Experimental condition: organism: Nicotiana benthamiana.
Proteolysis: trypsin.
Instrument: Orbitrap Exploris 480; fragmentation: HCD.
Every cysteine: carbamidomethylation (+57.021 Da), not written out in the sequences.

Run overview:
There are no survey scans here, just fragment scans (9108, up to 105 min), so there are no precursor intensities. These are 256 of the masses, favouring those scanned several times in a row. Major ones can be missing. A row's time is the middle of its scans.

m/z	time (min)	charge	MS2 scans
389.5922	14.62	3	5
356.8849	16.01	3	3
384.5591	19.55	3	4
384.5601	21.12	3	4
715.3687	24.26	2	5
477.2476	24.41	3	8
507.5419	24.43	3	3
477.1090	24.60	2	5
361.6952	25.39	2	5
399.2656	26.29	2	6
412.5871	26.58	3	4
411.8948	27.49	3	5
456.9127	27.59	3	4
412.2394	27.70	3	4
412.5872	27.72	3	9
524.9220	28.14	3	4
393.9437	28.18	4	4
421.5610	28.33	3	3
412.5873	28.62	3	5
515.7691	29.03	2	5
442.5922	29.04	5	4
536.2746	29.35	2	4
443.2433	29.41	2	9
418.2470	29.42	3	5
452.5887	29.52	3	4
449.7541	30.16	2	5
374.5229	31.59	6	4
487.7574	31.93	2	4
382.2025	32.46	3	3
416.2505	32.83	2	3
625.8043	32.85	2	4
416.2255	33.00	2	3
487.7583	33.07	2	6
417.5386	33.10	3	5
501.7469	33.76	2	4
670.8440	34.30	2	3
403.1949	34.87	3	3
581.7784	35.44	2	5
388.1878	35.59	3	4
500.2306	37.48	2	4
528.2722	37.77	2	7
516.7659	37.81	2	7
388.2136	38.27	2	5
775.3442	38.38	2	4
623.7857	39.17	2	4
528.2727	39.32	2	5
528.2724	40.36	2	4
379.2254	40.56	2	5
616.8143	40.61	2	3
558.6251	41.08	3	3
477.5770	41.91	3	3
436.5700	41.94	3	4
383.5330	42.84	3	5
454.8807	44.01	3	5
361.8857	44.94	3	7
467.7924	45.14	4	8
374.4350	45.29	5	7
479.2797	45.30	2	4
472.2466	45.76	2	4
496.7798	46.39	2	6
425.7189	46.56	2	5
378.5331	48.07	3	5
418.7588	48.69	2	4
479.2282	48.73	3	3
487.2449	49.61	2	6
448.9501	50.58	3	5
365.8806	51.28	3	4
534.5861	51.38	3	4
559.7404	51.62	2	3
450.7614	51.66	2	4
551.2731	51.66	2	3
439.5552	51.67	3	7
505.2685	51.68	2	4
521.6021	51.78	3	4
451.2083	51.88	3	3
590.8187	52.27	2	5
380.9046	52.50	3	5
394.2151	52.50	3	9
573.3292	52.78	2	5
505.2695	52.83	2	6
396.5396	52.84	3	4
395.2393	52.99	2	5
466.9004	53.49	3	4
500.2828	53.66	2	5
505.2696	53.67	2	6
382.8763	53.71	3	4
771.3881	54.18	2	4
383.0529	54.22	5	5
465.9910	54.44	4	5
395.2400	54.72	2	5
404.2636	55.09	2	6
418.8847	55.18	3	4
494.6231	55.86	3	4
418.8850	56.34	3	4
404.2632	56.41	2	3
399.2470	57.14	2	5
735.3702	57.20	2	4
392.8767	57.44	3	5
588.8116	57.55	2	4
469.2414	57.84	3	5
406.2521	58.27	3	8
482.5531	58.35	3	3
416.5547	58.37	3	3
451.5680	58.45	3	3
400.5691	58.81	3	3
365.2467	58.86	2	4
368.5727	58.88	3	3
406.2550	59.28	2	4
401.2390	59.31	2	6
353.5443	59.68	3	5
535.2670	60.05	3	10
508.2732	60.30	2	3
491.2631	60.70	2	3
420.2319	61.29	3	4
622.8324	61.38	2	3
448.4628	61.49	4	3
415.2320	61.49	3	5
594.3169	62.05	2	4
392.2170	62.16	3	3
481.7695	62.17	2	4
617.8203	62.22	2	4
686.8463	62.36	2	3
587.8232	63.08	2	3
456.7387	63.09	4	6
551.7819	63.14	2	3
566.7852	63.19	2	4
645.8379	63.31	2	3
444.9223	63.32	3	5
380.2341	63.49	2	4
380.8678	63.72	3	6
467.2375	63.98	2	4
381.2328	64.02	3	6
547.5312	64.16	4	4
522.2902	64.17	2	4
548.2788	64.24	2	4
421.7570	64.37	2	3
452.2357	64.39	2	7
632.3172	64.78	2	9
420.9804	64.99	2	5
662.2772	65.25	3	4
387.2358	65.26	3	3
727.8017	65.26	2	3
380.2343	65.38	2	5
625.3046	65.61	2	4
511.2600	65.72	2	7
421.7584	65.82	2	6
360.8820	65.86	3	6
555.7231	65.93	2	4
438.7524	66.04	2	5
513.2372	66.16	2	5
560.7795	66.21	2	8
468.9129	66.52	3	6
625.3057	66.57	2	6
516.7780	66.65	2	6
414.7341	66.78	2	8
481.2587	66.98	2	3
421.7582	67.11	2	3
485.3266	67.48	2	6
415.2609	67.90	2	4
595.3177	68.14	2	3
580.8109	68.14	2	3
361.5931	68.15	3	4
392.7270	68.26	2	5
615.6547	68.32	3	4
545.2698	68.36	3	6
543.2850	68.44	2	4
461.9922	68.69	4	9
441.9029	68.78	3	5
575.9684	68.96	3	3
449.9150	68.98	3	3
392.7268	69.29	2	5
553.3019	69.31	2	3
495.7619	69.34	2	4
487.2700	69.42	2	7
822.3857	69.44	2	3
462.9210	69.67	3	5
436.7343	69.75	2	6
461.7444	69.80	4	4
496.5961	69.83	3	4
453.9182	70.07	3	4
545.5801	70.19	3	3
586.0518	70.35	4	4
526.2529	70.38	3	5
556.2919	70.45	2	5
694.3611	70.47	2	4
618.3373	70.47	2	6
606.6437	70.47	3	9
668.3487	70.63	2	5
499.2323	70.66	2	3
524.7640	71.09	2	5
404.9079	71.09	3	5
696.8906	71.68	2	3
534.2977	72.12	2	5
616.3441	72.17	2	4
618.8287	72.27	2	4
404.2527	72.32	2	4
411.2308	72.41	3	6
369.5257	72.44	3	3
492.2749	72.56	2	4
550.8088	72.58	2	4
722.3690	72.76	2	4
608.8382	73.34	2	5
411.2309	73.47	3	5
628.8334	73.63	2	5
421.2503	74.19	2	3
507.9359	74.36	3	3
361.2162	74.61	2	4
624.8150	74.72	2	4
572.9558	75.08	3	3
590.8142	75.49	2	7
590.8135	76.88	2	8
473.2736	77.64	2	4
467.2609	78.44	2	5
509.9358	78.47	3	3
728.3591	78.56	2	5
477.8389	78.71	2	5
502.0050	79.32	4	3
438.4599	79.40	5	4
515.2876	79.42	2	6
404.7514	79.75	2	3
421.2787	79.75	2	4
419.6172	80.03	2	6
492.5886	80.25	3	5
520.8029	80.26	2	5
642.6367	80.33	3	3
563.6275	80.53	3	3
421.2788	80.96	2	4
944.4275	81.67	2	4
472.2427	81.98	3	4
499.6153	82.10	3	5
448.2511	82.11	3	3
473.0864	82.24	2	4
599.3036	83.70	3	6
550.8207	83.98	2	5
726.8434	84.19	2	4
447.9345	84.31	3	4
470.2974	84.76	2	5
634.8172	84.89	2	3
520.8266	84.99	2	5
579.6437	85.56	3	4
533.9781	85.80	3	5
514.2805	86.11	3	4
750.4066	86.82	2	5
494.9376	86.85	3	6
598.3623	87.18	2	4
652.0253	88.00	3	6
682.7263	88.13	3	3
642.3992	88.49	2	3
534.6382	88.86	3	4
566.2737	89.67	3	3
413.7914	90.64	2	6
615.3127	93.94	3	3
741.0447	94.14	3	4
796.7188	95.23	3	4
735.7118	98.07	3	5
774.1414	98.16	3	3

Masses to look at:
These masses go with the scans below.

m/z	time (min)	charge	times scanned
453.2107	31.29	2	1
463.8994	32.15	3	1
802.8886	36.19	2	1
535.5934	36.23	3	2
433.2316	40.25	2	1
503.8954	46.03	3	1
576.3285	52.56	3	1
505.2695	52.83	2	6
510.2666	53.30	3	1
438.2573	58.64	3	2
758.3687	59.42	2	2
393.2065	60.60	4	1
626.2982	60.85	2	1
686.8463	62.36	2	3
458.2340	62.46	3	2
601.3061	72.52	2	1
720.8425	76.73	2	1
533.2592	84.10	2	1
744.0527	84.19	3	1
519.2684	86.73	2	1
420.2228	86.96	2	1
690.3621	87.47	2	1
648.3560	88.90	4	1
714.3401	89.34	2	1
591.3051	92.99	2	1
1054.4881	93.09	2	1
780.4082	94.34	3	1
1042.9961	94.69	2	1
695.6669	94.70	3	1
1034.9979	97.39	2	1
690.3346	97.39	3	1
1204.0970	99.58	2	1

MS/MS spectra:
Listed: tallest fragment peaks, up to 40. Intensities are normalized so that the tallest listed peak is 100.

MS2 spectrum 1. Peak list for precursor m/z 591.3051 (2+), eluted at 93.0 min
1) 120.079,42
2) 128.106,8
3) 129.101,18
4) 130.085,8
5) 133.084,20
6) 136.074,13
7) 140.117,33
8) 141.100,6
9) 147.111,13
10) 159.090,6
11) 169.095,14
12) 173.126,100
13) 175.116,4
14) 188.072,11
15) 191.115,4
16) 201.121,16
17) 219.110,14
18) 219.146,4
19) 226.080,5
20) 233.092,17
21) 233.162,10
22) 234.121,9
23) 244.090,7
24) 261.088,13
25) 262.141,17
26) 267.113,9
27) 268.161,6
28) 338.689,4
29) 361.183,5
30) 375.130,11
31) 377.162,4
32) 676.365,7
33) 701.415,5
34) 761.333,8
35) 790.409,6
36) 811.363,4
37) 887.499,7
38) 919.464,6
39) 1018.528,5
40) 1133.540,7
Marked peaks: 147.111 = y1 +K, 701.415 = y7, 887.499 = y8 +W, 1018.528 = y9 +M, 129.101 = y1-H2O, 130.085 = y1-NH3, 267.113 = a2, 136.074 = Imm-Y, 159.090 = Imm-W
Suggested sequence: YMWAIVDGVK
Match probability: 0.90

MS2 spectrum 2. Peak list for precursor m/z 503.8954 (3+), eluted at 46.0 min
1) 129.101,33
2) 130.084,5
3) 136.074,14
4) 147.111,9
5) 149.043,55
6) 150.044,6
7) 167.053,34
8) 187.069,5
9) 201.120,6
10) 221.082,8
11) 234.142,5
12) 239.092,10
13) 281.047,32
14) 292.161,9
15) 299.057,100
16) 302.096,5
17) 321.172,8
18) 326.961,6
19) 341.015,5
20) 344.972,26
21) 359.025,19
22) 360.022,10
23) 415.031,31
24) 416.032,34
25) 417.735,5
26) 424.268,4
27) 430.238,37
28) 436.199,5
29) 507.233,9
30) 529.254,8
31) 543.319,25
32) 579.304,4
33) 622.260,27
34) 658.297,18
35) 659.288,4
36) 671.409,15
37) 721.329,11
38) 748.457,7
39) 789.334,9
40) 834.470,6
Marked peaks: 147.111 = y1 +K, 234.142 = y2 +S, 321.172 = y3 +S, 436.199 = y4 +D, 507.233 = y5 +A, 622.260 = y6 +D, 721.329 = y7 +V, 529.254 = b5, 658.297 = b6 +E, 789.334 = b7 +M, 129.101 = y1-H2O, 130.084 = y1-NH3
Suggested sequence: KDADVEMVDADSSK
Match probability: 0.99
Likely interfering peptide: SSYKLPSAR, 2+, precursor 504.78. Ions: 430.238 = y4, 543.319 = y5, 579.304 = b5, 671.409 = y6, 834.470 = y7

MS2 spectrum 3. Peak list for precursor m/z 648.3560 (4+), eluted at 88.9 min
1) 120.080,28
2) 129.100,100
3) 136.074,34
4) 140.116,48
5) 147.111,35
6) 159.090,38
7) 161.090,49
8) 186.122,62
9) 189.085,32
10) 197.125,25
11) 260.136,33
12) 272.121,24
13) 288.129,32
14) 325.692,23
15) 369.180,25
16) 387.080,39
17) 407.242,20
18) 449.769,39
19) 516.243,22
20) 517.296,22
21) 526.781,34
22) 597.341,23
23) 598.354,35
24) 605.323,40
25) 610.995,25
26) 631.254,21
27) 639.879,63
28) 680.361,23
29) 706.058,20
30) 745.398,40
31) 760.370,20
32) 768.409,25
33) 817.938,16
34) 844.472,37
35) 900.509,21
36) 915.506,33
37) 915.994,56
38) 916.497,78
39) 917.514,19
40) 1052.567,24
Marked peaks: 147.111 = y1 +K, 517.296 = y4 +EQL, 745.398 = y6 +VE, 844.472 = y7 +V, 915.506 = y8 +A, 1052.567 = y9 +H, 526.781 = y9 2+, 768.409 = y14 2+, 817.938 = y15 2+ +V, 915.994 = y17 2+ +PV, 610.995 = y17 3+, 189.085 = b2 +TS, 129.100 = y1-H2O, 272.121 = b3-H2O, 161.090 = a2, 159.090 = Imm-W, 916.497 = y17 2+ M+1
Suggested sequence: TSTWVGKPVVQNAAVHAVVEEQLK
Match probability: 0.90

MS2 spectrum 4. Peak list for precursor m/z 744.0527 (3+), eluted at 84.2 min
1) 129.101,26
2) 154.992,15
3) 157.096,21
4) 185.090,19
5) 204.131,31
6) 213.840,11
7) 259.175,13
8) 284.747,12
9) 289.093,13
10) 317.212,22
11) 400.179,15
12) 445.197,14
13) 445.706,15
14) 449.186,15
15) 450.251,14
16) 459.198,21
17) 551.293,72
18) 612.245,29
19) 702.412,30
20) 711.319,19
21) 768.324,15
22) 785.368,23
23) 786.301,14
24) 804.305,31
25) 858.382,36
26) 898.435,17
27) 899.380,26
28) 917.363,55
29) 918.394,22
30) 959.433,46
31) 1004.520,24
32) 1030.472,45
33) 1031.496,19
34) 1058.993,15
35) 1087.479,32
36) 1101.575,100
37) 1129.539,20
Marked peaks: 204.131 = y2 +GK, 317.212 = y3 +I, 702.412 = y7, 1004.520 = y10 +SSQ, 1101.575 = y11 +P, 551.293 = y11 2+, 804.305 = b6, 459.198 = b7 2+ +L, 1030.472 = b8 +L, 1129.539 = b9 +V, 129.101 = y1-H2O, 185.090 = b3-H2O 2+, 786.301 = b6-H2O, 899.380 = b7-H2O, 289.093 = internal CQ, 400.179 = internal PSSQ
Suggested sequence: EKEECQLLVPSSQSANIIGK
Match probability: 0.90

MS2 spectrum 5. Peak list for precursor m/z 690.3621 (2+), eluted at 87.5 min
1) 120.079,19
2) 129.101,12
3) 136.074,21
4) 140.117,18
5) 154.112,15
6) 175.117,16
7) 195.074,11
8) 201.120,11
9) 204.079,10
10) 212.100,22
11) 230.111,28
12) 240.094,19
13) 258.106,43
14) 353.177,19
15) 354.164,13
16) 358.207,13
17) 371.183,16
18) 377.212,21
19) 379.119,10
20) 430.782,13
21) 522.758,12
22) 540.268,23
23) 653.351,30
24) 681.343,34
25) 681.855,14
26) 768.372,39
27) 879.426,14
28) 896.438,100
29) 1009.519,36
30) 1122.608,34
Marked peaks: 175.117 = y1 +R, 377.212 = y3 +TT, 540.268 = y4 +Y, 653.351 = y5 +L, 768.372 = y6 +D, 896.438 = y7 +Q, 1009.519 = y8 +I, 1122.608 = y9 +L, 258.106 = b2 +QE, 371.183 = b3 +L, 879.426 = y7-NH3, 240.094 = b2-H2O, 353.177 = b3-H2O, 354.164 = b3-NH3, 230.111 = a2, 681.343 = precursor-H2O 2+, 681.855 = precursor-NH3 2+, 136.074 = Imm-Y
Suggested sequence: QELIQDLYTTR
Match probability: 0.99

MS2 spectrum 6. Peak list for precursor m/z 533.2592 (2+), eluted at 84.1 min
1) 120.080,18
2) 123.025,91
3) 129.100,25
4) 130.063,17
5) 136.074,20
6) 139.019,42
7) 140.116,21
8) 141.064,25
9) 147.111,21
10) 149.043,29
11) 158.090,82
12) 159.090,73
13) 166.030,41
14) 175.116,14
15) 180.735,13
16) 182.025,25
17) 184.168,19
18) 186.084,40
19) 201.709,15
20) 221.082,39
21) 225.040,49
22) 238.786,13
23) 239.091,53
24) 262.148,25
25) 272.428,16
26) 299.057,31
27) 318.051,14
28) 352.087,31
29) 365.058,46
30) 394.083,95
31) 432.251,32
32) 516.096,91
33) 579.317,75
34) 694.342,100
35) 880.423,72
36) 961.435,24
Marked peaks: 175.116 = y1 +R, 262.148 = y2 +S, 432.251 = y4 +AV, 579.317 = y5 +F, 694.342 = y6 +D, 880.423 = y7 +W, 186.084 = b2 +NA, 158.090 = a2, 120.080 = Imm-F, 159.090 = Imm-W
Suggested sequence: NAWDFAVSR
Match probability: 0.99

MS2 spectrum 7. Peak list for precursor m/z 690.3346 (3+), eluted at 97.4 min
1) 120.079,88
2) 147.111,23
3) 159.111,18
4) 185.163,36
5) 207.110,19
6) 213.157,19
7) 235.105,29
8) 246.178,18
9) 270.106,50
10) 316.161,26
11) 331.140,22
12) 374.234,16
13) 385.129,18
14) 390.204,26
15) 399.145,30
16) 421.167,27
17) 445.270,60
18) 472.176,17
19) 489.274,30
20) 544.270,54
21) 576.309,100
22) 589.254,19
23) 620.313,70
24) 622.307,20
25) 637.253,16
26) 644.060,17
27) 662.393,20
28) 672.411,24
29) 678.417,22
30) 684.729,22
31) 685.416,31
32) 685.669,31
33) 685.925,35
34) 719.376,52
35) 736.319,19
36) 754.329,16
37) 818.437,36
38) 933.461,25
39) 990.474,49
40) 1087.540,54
Marked peaks: 147.111 = y1 +K, 246.178 = y2 +V, 374.234 = y3 +Q, 445.270 = y4 +A, 576.309 = y5 +M, 818.437 = y7 +EI, 933.461 = y8 +D, 990.474 = y9 +G, 1087.540 = y10 +P, 544.270 = y10 2+, 754.329 = b7, 316.161 = b3-H2O, 589.254 = b6-H2O, 736.319 = b7-H2O, 159.111 = a2, 207.110 = internal SF-CO, 235.105 = internal SF, 270.106 = internal DPG, 331.140 = internal MAQ, 385.129 = internal DPGD, 399.145 = internal PGDE, 421.167 = internal SFAD, 120.079 = Imm-F
Suggested sequence: VSFADSFIDPGDEIMAQVK
Match probability: 0.99

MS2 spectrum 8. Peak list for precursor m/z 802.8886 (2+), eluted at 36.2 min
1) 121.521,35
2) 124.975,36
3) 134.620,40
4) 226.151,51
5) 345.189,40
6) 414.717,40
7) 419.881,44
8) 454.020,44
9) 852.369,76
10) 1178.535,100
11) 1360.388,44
Marked peaks: 852.369 = y8, 1178.535 = y12, 226.151 = b2 +KP
Suggested sequence: KPSNPASAPAYGSDSR
Match probability: 0.60
Close rivals: another sequence or form [0.40]

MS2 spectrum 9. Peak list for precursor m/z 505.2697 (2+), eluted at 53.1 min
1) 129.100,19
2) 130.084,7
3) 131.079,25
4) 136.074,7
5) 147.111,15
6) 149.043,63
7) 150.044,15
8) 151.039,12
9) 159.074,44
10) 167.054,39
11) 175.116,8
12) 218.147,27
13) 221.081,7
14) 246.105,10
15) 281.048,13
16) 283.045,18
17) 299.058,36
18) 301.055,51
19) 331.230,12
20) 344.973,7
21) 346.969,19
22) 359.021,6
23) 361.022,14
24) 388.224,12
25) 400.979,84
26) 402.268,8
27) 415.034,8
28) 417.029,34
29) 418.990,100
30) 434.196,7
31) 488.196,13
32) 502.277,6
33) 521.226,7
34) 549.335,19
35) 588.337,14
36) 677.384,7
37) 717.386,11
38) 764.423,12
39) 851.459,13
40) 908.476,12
Marked peaks: 147.111 = y1 +K, 218.147 = y2 +A, 331.230 = y3 +I, 402.268 = y4 +A, 549.335 = y5 +F, 677.384 = y6 +Q, 764.423 = y7 +S, 851.459 = y8 +S, 908.476 = y9 +G, 159.074 = b2 +TG, 246.105 = b3 +S, 129.100 = y1-H2O, 130.084 = y1-NH3, 131.079 = a2, 434.196 = internal SQFA
Suggested sequence: TGSSQFAIAK
Match probability: 0.99

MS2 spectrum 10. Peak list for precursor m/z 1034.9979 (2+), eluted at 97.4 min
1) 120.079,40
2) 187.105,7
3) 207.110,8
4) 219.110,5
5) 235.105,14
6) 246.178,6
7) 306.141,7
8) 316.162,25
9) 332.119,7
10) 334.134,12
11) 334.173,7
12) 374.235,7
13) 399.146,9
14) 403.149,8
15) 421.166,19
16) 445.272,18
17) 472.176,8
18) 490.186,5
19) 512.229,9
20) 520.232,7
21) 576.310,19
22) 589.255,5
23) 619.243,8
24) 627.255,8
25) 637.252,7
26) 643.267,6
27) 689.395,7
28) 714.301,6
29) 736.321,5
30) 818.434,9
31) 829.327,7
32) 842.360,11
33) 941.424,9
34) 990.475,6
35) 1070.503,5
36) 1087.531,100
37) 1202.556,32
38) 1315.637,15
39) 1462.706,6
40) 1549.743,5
The same neutral mass as scan 7, in a different charge state and at about the same time. The peaks in common include scan 7's y2, y3, y4, y5, y7, y9 and y10.
Marked peaks: 246.178 = y2 +VK, 374.235 = y3 +Q, 445.272 = y4 +A, 576.310 = y5 +M, 689.395 = y6 +I, 818.434 = y7 +E, 990.475 = y9 +GD, 1087.531 = y10 +P, 1202.556 = y11 +D, 1315.637 = y12 +I, 1462.706 = y13 +F, 1549.743 = y14 +S, 187.105 = b2 +VS, 334.173 = b3 +F, 520.232 = b5 +AD, 1070.503 = y10-NH3, 316.162 = b3-H2O, 589.255 = b6-H2O, 736.321 = b7-H2O, 207.110 = internal SF-CO, 219.110 = internal FA, 235.105 = internal SF, 306.141 = internal SFA, 334.134 = internal FAD, 399.146 = internal PGDE, 421.166 = internal SFAD, 512.229 = internal PGDEI, 643.267 = internal PGDEIM, 120.079 = Imm-F
Suggested sequence: VSFADSFIDPGDEIMAQVK
Match probability: 0.99

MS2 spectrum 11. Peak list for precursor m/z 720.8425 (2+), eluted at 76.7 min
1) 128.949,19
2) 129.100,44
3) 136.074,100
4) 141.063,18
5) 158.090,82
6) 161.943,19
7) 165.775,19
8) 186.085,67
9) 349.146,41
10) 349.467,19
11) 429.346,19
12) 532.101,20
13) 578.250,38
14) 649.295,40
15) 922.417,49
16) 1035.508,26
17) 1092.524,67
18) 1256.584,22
Marked peaks: 578.250 = y5, 649.295 = y6 +A, 922.417 = y9 +SSV, 1035.508 = y10 +L, 1092.524 = y11 +G, 186.085 = b2 +NA, 349.146 = b3 +Y, 129.100 = y1-H2O, 158.090 = a2, 136.074 = Imm-Y
Suggested sequence: NAYGLSSVAGNMEK
Match probability: 0.90

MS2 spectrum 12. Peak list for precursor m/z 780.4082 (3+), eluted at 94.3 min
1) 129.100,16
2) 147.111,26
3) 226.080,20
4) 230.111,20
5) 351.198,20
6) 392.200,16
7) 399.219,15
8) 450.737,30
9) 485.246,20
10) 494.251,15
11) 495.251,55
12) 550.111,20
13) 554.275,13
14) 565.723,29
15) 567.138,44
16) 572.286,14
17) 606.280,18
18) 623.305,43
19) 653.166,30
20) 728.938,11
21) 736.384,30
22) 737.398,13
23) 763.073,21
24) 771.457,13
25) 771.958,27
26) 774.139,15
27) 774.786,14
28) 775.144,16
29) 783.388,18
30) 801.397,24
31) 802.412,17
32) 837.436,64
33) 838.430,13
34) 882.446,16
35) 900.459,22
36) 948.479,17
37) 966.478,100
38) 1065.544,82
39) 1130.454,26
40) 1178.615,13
Marked peaks: 147.111 = y1 +K, 351.198 = y3 +GF, 495.251 = y5 +GS, 623.305 = y6 +Q, 736.384 = y7 +I, 837.436 = y8 +T, 966.478 = y9 +E, 1065.544 = y10 +V, 1178.615 = y11 +L, 948.479 = y19 2+, 230.111 = b2 +QT, 801.397 = b8, 900.459 = b9 +V, 129.100 = y1-H2O, 606.280 = y6-NH3, 783.388 = b8-H2O, 882.446 = b9-H2O
Suggested sequence: QTTIQATGVSSSLVETIQGSGFK
Match probability: 0.90

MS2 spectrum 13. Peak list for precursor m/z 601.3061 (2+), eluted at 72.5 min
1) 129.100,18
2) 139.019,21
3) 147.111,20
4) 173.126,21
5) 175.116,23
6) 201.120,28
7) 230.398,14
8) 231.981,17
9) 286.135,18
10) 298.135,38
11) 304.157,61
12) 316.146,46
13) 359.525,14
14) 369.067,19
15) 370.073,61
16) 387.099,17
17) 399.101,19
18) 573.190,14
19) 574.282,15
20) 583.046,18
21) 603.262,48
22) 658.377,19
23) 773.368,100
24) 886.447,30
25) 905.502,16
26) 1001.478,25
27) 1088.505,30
Marked peaks: 175.116 = y1 +R, 304.157 = y2 +E, 603.262 = y5 +SPD, 773.368 = y7 +GL, 886.447 = y8 +L, 1001.478 = y9 +D, 1088.505 = y10 +S, 201.120 = b2 +LS, 316.146 = b3 +D, 298.135 = b3-H2O, 173.126 = a2, 286.135 = internal DLG
Suggested sequence: LSDLGLSPDER
Match probability: 0.99

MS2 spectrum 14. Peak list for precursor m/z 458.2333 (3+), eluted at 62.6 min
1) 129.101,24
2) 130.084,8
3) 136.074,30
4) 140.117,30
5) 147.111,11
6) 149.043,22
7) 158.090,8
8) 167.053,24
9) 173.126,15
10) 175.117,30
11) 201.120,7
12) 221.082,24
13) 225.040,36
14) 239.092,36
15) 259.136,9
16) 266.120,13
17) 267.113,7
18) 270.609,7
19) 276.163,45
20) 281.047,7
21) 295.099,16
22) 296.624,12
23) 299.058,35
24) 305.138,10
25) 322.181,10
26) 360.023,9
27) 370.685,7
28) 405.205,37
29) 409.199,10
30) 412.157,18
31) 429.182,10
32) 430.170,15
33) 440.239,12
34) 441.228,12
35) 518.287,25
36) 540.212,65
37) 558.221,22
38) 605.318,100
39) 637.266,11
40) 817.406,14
Marked peaks: 175.117 = y1 +R, 276.163 = y2 +T, 405.205 = y3 +E, 518.287 = y4 +L, 605.318 = y5 +S, 430.170 = b3 +EYH, 558.221 = b4 +Q, 158.090 = y1-NH3, 259.136 = y2-NH3, 412.157 = b3-H2O, 540.212 = b4-H2O, 270.609 = b4-H2O 2+, 637.266 = b5-H2O, 173.126 = internal LS-CO, 201.120 = internal LS, 266.120 = internal HQ, 429.182 = internal YHQ, 136.074 = Imm-Y
Suggested sequence: EYHQPLSLETR
Match probability: 0.99

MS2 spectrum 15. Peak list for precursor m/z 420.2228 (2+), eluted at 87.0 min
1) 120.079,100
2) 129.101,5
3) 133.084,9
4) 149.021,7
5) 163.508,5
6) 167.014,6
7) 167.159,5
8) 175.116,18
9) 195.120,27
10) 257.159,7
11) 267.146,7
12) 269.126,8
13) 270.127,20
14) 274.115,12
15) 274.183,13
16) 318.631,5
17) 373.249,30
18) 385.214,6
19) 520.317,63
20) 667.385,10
Marked peaks: 175.116 = y1 +R, 274.183 = y2 +V, 373.249 = y3 +V, 520.317 = y4 +F, 667.385 = y5 +F, 257.159 = y2-NH3, 120.079 = Imm-F
Suggested sequence: DGFFVVR
Match probability: 0.99

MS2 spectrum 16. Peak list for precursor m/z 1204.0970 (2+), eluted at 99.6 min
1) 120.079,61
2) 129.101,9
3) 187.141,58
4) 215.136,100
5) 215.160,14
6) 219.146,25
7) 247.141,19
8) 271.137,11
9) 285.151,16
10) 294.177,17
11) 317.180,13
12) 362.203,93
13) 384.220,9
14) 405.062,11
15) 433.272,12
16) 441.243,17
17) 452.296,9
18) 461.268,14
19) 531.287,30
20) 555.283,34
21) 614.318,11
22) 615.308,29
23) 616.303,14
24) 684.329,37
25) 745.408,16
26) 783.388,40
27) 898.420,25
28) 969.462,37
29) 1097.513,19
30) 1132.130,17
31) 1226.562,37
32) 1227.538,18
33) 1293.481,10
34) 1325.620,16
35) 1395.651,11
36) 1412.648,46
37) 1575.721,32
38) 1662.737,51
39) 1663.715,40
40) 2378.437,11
Marked peaks: 294.177 = y2 +FK, 441.243 = y3 +F, 555.283 = y4 +N, 684.329 = y5 +E, 783.388 = y6 +V, 898.420 = y7 +D, 969.462 = y8 +A, 1097.513 = y9 +Q, 1226.562 = y10 +E, 1325.620 = y11 +V, 1412.648 = y12 +S, 1575.721 = y13 +Y, 1662.737 = y14 +S, 215.136 = b2 +TL, 362.203 = b3 +F, 461.268 = b4 +V, 745.408 = b7 +GNL, 129.101 = y1-H2O, 614.318 = b6-H2O, 615.308 = b6-NH3, 187.141 = a2, 433.272 = a4, 219.146 = internal FV-CO, 247.141 = internal FV, 271.137 = internal VGN, 285.151 = internal GNL, 384.220 = internal VGNL, 120.079 = Imm-F
Suggested sequence: TLFVGNLSYSVEQADVENFFK
Match probability: 0.99

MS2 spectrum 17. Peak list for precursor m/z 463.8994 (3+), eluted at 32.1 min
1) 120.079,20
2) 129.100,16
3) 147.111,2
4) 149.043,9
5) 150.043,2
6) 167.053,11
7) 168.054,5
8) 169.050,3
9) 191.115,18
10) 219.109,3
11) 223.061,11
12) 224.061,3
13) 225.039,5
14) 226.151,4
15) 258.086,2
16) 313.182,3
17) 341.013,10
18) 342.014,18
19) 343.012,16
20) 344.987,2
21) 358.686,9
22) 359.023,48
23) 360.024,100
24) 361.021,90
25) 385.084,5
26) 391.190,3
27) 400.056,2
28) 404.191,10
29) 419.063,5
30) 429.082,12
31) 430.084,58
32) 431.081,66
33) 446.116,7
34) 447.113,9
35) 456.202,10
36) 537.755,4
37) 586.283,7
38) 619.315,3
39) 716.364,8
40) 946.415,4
Marked peaks: 147.111 = y1 +K, 404.191 = y3 +PC, 619.315 = y5 +SK, 716.364 = y6 +P, 358.686 = y6 2+, 946.415 = y8 +DD, 537.755 = y9 2+ +K, 586.283 = y10 2+ +P, 391.190 = y10 3+, 219.109 = b2 +AF, 129.100 = y1-H2O, 191.115 = a2, 120.079 = Imm-F
Suggested sequence: AFPKDDPSKPCK
Match probability: 0.90

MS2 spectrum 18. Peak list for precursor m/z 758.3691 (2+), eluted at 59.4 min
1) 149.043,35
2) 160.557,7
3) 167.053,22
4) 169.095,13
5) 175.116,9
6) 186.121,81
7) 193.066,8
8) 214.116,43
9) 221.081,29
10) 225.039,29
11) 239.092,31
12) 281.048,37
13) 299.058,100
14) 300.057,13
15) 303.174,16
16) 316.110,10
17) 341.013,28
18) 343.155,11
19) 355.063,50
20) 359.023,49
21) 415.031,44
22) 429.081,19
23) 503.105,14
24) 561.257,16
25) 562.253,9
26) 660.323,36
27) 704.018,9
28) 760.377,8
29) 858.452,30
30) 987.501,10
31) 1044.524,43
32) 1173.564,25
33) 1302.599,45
Marked peaks: 175.116 = y1 +R, 303.174 = y2 +Q, 561.257 = y4 +EE, 660.323 = y5 +V, 858.452 = y7 +VV, 987.501 = y8 +E, 1044.524 = y9 +G, 1173.564 = y10 +E, 1302.599 = y11 +E, 214.116 = b2 +NV, 343.155 = b3 +E, 186.121 = a2, 316.110 = internal EEG
Suggested sequence: NVEEGEVVVEEQR
Match probability: 0.99

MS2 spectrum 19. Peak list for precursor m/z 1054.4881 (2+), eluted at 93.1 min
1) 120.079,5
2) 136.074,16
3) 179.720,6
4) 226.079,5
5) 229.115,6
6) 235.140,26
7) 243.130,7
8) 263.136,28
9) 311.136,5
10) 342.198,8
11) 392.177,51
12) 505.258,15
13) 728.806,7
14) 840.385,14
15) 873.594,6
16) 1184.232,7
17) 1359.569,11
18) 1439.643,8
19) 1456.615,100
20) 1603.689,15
Marked peaks: 840.385 = y7, 1359.569 = y12, 1456.615 = y13 +P, 1603.689 = y14 +F, 263.136 = b2 +YV, 392.177 = b3 +E, 505.258 = b4 +L, 235.140 = a2, 229.115 = internal VE, 243.130 = internal EL, 342.198 = internal VEL, 120.079 = Imm-F, 136.074 = Imm-Y
Suggested sequence: YVELFPSSTEDMNYAVSR
Match probability: 0.90

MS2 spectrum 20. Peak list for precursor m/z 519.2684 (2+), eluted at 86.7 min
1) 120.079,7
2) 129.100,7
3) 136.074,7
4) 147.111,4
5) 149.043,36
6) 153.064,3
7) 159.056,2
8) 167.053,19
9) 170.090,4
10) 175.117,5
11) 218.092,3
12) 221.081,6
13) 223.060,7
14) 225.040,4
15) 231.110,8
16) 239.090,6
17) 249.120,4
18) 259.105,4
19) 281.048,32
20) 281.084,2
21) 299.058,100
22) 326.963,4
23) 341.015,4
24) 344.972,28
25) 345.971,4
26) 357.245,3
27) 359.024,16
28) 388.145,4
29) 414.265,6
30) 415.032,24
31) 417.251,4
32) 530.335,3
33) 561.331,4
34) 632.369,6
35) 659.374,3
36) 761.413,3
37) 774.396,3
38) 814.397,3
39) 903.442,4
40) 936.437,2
Marked peaks: 147.111 = y1 +K, 357.245 = y3 +PI, 414.265 = y4 +G, 561.331 = y5 +F, 632.369 = y6 +A, 761.413 = y7 +E, 129.100 = y1-H2O, 259.105 = b2-H2O, 388.145 = b3-H2O, 249.120 = a2, 120.079 = Imm-F
Suggested sequence: EFEAFGPIK
Match probability: 0.90

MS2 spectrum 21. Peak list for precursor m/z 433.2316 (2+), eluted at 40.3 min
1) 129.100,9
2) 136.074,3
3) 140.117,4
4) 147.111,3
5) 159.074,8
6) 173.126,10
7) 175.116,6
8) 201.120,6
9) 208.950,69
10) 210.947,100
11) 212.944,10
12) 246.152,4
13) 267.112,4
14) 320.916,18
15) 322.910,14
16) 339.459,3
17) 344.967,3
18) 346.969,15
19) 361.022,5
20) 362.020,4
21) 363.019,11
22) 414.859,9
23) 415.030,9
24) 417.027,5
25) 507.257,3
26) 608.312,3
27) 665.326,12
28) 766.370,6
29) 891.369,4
Marked peaks: 175.116 = y1 +R, 507.257 = y5, 608.312 = y6 +T, 665.326 = y7 +G, 766.370 = y8 +T, 201.120 = b2 +VT, 173.126 = a2
Suggested sequence: VTGTGAFGR
Match probability: 0.90

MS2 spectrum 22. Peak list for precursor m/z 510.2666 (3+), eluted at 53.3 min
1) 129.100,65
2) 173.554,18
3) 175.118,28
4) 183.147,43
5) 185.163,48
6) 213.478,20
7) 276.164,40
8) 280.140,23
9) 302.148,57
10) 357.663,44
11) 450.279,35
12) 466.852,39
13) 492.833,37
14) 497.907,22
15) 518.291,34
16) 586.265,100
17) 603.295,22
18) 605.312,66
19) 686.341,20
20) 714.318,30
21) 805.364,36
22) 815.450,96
Compared with scan 14, this peptide measures about 156.10 Da heavier. The peaks in common include that scan's y1, y2, y4 and y5. Shifted by that mass: scan 14's b3 to 586.265 (b4 here), b4 to 714.318 (b5 here).
Marked peaks: 175.118 = y1 +R, 276.164 = y2 +T, 518.291 = y4 +LE, 605.312 = y5 +S, 815.450 = y7 +PL, 586.265 = b4, 714.318 = b5 +Q, 357.663 = b5 2+
Suggested sequence: REYHQPLSLETR
Match probability: 0.90

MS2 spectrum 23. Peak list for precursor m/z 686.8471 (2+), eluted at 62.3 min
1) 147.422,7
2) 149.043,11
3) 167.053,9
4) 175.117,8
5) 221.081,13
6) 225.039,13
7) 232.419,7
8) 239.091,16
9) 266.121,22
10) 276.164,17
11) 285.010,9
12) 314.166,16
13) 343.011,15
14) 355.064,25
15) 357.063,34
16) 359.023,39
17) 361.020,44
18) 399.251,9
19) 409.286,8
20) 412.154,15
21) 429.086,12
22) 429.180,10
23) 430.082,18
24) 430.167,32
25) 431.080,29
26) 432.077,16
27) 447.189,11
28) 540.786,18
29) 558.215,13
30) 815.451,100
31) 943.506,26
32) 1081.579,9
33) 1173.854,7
The same neutral mass as scan 14, in a different charge state and at about the same time. The peaks in common include that scan's b3, y1 and y2.
Marked peaks: 175.117 = y1 +R, 276.164 = y2 +T, 815.451 = y7, 943.506 = y8 +Q, 540.786 = y9 2+ +H, 430.167 = b3 +EYH, 412.154 = b3-H2O, 429.180 = internal YHQ
Suggested sequence: EYHQPLSLETR
Match probability: 0.99

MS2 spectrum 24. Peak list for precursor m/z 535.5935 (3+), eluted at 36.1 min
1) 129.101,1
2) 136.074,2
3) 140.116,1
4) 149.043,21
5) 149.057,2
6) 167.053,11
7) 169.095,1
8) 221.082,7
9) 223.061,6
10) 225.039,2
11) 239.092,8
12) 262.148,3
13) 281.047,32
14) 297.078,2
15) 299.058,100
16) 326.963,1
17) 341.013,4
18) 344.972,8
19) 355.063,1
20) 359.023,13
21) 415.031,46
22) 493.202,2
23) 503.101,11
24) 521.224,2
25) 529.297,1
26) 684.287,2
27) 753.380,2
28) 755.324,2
Marked peaks: 262.148 = y2 +SR, 521.224 = y5 +GSD, 684.287 = y6 +Y, 755.324 = y7 +A, 753.380 = b8, 136.074 = Imm-Y
Suggested sequence: KPSNPASAPAYGSDSR
Match probability: 0.90

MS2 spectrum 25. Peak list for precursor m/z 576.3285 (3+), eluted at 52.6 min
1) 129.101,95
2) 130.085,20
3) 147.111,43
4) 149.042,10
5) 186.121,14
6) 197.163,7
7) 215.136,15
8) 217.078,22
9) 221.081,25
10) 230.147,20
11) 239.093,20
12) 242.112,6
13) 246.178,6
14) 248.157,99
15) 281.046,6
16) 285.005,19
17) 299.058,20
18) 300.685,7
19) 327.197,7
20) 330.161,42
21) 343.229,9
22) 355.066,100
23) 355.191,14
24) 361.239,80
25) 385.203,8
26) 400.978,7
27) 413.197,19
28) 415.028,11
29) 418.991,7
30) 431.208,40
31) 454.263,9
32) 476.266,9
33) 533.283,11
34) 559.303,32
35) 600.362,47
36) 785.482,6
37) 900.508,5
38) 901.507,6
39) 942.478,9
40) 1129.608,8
Marked peaks: 147.111 = y1 +K, 246.178 = y2 +V, 600.362 = y6, 300.685 = y6 2+, 785.482 = y8 +GK, 900.508 = y9 +D, 1129.608 = y12 +GTA, 942.478 = b9, 129.101 = y1-H2O, 130.085 = y1-NH3, 343.229 = a3, 901.507 = y9 M+1
Suggested sequence: KIEQVGTADGKPSGLVK
Match probability: 0.90

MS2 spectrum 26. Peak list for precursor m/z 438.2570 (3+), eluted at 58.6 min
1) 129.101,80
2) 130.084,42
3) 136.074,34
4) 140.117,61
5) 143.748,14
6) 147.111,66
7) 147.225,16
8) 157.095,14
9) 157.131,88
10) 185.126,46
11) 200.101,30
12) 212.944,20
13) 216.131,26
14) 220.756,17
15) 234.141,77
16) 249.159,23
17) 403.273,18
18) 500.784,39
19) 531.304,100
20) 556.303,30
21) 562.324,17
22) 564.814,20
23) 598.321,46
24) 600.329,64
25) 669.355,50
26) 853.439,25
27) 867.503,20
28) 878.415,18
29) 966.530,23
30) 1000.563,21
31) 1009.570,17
Marked peaks: 147.111 = y1 +K, 234.141 = y2 +S, 531.304 = y5 +PSL, 1000.563 = y9, 500.784 = y9 2+, 564.814 = y10 2+ +Q, 600.329 = y11 2+ +A, 185.126 = b2 +LA, 966.530 = b9, 129.101 = y1-H2O, 130.084 = y1-NH3, 216.131 = y2-H2O, 556.303 = y10-NH3 2+, 157.131 = a2, 200.101 = internal AQ
Suggested sequence: LAQVVRDPSLSK
Match probability: 0.99

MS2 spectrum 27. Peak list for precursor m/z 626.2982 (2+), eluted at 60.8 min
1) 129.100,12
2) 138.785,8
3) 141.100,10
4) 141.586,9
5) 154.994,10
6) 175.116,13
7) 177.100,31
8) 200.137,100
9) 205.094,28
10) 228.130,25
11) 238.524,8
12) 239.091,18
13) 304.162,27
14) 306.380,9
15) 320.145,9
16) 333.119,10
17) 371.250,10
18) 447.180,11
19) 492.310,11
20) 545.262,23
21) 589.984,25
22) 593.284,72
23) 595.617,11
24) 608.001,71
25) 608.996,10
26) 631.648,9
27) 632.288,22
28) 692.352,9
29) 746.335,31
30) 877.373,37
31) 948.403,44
Marked peaks: 175.116 = y1 +R, 545.262 = y5, 632.288 = y6 +S, 746.335 = y7 +N, 877.373 = y8 +M, 948.403 = y9 +A, 205.094 = b2 +GF, 304.162 = b3 +V, 177.100 = a2, 333.119 = internal MNS
Suggested sequence: GFVAMNSPSGER
Match probability: 0.90

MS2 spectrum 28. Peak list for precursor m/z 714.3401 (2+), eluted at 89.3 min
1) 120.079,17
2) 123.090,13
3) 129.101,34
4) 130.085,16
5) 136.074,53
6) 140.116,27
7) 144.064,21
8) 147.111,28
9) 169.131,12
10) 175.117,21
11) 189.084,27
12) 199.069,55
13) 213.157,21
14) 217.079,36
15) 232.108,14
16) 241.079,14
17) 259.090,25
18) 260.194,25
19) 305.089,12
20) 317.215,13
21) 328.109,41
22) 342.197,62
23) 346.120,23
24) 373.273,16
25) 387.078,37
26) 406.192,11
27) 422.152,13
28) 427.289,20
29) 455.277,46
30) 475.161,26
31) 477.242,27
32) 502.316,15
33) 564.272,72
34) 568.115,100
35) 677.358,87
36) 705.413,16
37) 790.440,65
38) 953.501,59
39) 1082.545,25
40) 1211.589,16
Marked peaks: 147.111 = y1 +K, 260.194 = y2 +L, 317.215 = y3 +G, 477.242 = y4 +C, 564.272 = y5 +S, 677.358 = y6 +L, 790.440 = y7 +L, 953.501 = y8 +Y, 1082.545 = y9 +E, 1211.589 = y10 +E, 217.079 = b2 +DT, 346.120 = b3 +E, 475.161 = b4 +E, 129.101 = y1-H2O, 130.085 = y1-NH3, 199.069 = b2-H2O, 328.109 = b3-H2O, 189.084 = a2, 241.079 = internal EE-H2O, 259.090 = internal EE, 305.089 = internal SCG, 406.192 = internal EYL, 422.152 = internal EEY, 136.074 = Imm-Y
Suggested sequence: DTEEYLLSCGLK
Match probability: 0.99

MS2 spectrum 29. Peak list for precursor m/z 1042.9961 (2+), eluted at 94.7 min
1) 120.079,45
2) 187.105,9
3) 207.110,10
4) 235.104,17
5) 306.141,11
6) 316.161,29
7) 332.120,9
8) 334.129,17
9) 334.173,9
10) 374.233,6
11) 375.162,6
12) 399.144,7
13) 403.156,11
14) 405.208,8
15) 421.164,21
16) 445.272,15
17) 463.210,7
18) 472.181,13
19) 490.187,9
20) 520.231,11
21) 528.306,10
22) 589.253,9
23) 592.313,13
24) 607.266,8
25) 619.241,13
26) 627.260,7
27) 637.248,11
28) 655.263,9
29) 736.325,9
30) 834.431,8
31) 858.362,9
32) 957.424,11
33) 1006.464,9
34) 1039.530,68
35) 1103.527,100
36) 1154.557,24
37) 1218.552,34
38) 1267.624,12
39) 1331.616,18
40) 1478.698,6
Against scan 7, the neutral mass is about 16.00 Da heavier. Shared peaks include scan 7's y3 and y4. Shifted by that mass: that scan's y5 to 592.313, y7 to 834.431, y9 to 1006.464, y10 to 1103.527.
Marked peaks: 374.233 = y3 +QVK, 445.272 = y4 +A, 592.313 = y5 +M[+15.9949], 834.431 = y7 +EI, 1006.464 = y9 +GD, 1103.527 = y10 +P, 1218.552 = y11 +D, 1331.616 = y12 +I, 1478.698 = y13 +F, 187.105 = b2 +VS, 334.173 = b3 +F, 405.208 = b4 +A, 520.231 = b5 +D, 607.266 = b6 +S, 528.306 = y5-CH4SO, 1039.530 = y10-CH4SO, 1154.557 = y11-CH4SO, 316.161 = b3-H2O, 589.253 = b6-H2O, 736.325 = b7-H2O, 207.110 = internal SF-CO, 235.104 = internal SF, 306.141 = internal SFA, 399.144 = internal PGDE, 421.164 = internal SFAD, 463.210 = internal DSFI, 120.079 = Imm-F
Suggested sequence: VSFADSFIDPGDEIM[+15.9949]AQVK
Match probability: 0.99

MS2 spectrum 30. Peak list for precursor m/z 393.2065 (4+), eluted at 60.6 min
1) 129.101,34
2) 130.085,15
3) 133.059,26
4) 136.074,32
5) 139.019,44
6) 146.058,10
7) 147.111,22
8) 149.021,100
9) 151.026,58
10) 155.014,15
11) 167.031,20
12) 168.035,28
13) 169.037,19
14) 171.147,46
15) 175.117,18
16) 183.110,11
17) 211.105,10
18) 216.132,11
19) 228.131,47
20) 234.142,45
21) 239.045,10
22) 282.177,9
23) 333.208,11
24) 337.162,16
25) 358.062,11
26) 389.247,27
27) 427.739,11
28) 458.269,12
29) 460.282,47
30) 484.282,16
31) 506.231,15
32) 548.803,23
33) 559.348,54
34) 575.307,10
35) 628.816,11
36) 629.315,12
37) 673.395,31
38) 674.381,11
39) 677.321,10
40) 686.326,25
Marked peaks: 147.111 = y1 +K, 234.142 = y2 +S, 333.208 = y3 +V, 427.739 = y7 2+, 484.282 = y8 2+ +I, 548.803 = y9 2+ +E, 628.816 = y10 2+ +C, 686.326 = y11 2+ +D, 129.101 = y1-H2O, 130.085 = y1-NH3, 216.132 = y2-H2O, 677.321 = y11-H2O 2+, 171.147 = a2, 629.315 = y10 2+ M+1
Suggested sequence: VVDCEIIRDHVSK
Match probability: 0.99

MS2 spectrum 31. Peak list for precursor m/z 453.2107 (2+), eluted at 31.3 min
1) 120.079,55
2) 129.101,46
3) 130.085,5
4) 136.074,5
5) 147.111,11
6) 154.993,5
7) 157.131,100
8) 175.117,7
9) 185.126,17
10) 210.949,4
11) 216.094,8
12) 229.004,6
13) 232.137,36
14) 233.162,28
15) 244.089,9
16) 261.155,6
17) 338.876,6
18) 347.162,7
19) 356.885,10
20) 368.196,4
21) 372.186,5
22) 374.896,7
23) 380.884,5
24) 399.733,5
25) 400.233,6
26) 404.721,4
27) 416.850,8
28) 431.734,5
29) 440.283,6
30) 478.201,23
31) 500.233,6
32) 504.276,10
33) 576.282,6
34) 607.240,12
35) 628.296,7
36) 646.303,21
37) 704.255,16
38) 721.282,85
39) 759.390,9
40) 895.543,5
Marked peaks: 175.117 = y1 +R, 232.137 = y2 +G, 347.162 = y3 +D, 478.201 = y4 +M, 607.240 = y5 +E, 721.282 = y6 +N, 185.126 = b2 +AI, 704.255 = y6-NH3, 157.131 = a2, 216.094 = internal NE-CO, 244.089 = internal NE
Suggested sequence: AINEMDGR
Match probability: 0.99

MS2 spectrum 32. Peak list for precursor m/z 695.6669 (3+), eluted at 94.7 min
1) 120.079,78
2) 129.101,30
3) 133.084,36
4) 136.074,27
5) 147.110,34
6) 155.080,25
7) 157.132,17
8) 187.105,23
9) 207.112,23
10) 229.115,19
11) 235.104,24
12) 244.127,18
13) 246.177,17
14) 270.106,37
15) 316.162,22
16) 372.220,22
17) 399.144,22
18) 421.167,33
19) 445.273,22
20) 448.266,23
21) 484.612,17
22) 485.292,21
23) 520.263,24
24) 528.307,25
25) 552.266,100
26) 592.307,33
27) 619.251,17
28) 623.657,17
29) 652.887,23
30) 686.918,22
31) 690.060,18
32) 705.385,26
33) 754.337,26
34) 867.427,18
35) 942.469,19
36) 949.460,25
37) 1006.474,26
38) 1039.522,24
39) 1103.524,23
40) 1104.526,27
Same neutral mass as scan 29, in a different charge state and at about the same time. The peaks in common include that scan's b2, y4, y5, y9 and y10.
Marked peaks: 147.110 = y1 +K, 246.177 = y2 +V, 445.273 = y4 +AQ, 592.307 = y5 +M[+15.9949], 705.385 = y6 +I, 949.460 = y8 +DE, 1006.474 = y9 +G, 1103.524 = y10 +P, 552.266 = y10 2+, 187.105 = b2 +VS, 754.337 = b7, 867.427 = b8 +I, 129.101 = y1-H2O, 528.307 = y5-CH4SO, 1039.522 = y10-CH4SO, 316.162 = b3-H2O, 155.080 = internal PG, 207.112 = internal SF-CO, 229.115 = internal ID, 235.104 = internal SF, 270.106 = internal DPG, 399.144 = internal PGDE, 421.167 = internal SFAD, 120.079 = Imm-F, 1104.526 = y10 M+1
Suggested sequence: VSFADSFIDPGDEIM[+15.9949]AQVK
Match probability: 0.99

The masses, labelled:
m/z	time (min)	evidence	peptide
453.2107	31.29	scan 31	AINEMDGR
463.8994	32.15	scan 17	AFPKDDPSKPCK
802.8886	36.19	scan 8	KPSNPASAPAYGSDSR (uncertain)
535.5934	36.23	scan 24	KPSNPASAPAYGSDSR
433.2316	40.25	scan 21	VTGTGAFGR
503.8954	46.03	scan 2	KDADVEMVDADSSK
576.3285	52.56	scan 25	KIEQVGTADGKPSGLVK
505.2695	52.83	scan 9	TGSSQFAIAK
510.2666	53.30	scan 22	REYHQPLSLETR
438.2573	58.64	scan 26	LAQVVRDPSLSK
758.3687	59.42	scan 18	NVEEGEVVVEEQR
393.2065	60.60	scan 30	VVDCEIIRDHVSK
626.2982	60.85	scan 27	GFVAMNSPSGER
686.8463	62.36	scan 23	EYHQPLSLETR
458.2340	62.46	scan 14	EYHQPLSLETR
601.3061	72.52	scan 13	LSDLGLSPDER
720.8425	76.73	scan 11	NAYGLSSVAGNMEK
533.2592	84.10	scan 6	NAWDFAVSR
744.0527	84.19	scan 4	EKEECQLLVPSSQSANIIGK
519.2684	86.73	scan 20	EFEAFGPIK
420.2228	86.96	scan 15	DGFFVVR
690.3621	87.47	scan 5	QELIQDLYTTR
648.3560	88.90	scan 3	TSTWVGKPVVQNAAVHAVVEEQLK
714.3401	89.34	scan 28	DTEEYLLSCGLK
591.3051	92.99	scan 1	YMWAIVDGVK
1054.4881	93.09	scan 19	YVELFPSSTEDMNYAVSR
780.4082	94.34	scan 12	QTTIQATGVSSSLVETIQGSGFK
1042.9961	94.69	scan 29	VSFADSFIDPGDEIM[+15.9949]AQVK
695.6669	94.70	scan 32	VSFADSFIDPGDEIM[+15.9949]AQVK
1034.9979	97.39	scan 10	VSFADSFIDPGDEIMAQVK
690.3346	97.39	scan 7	VSFADSFIDPGDEIMAQVK
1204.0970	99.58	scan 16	TLFVGNLSYSVEQADVENFFK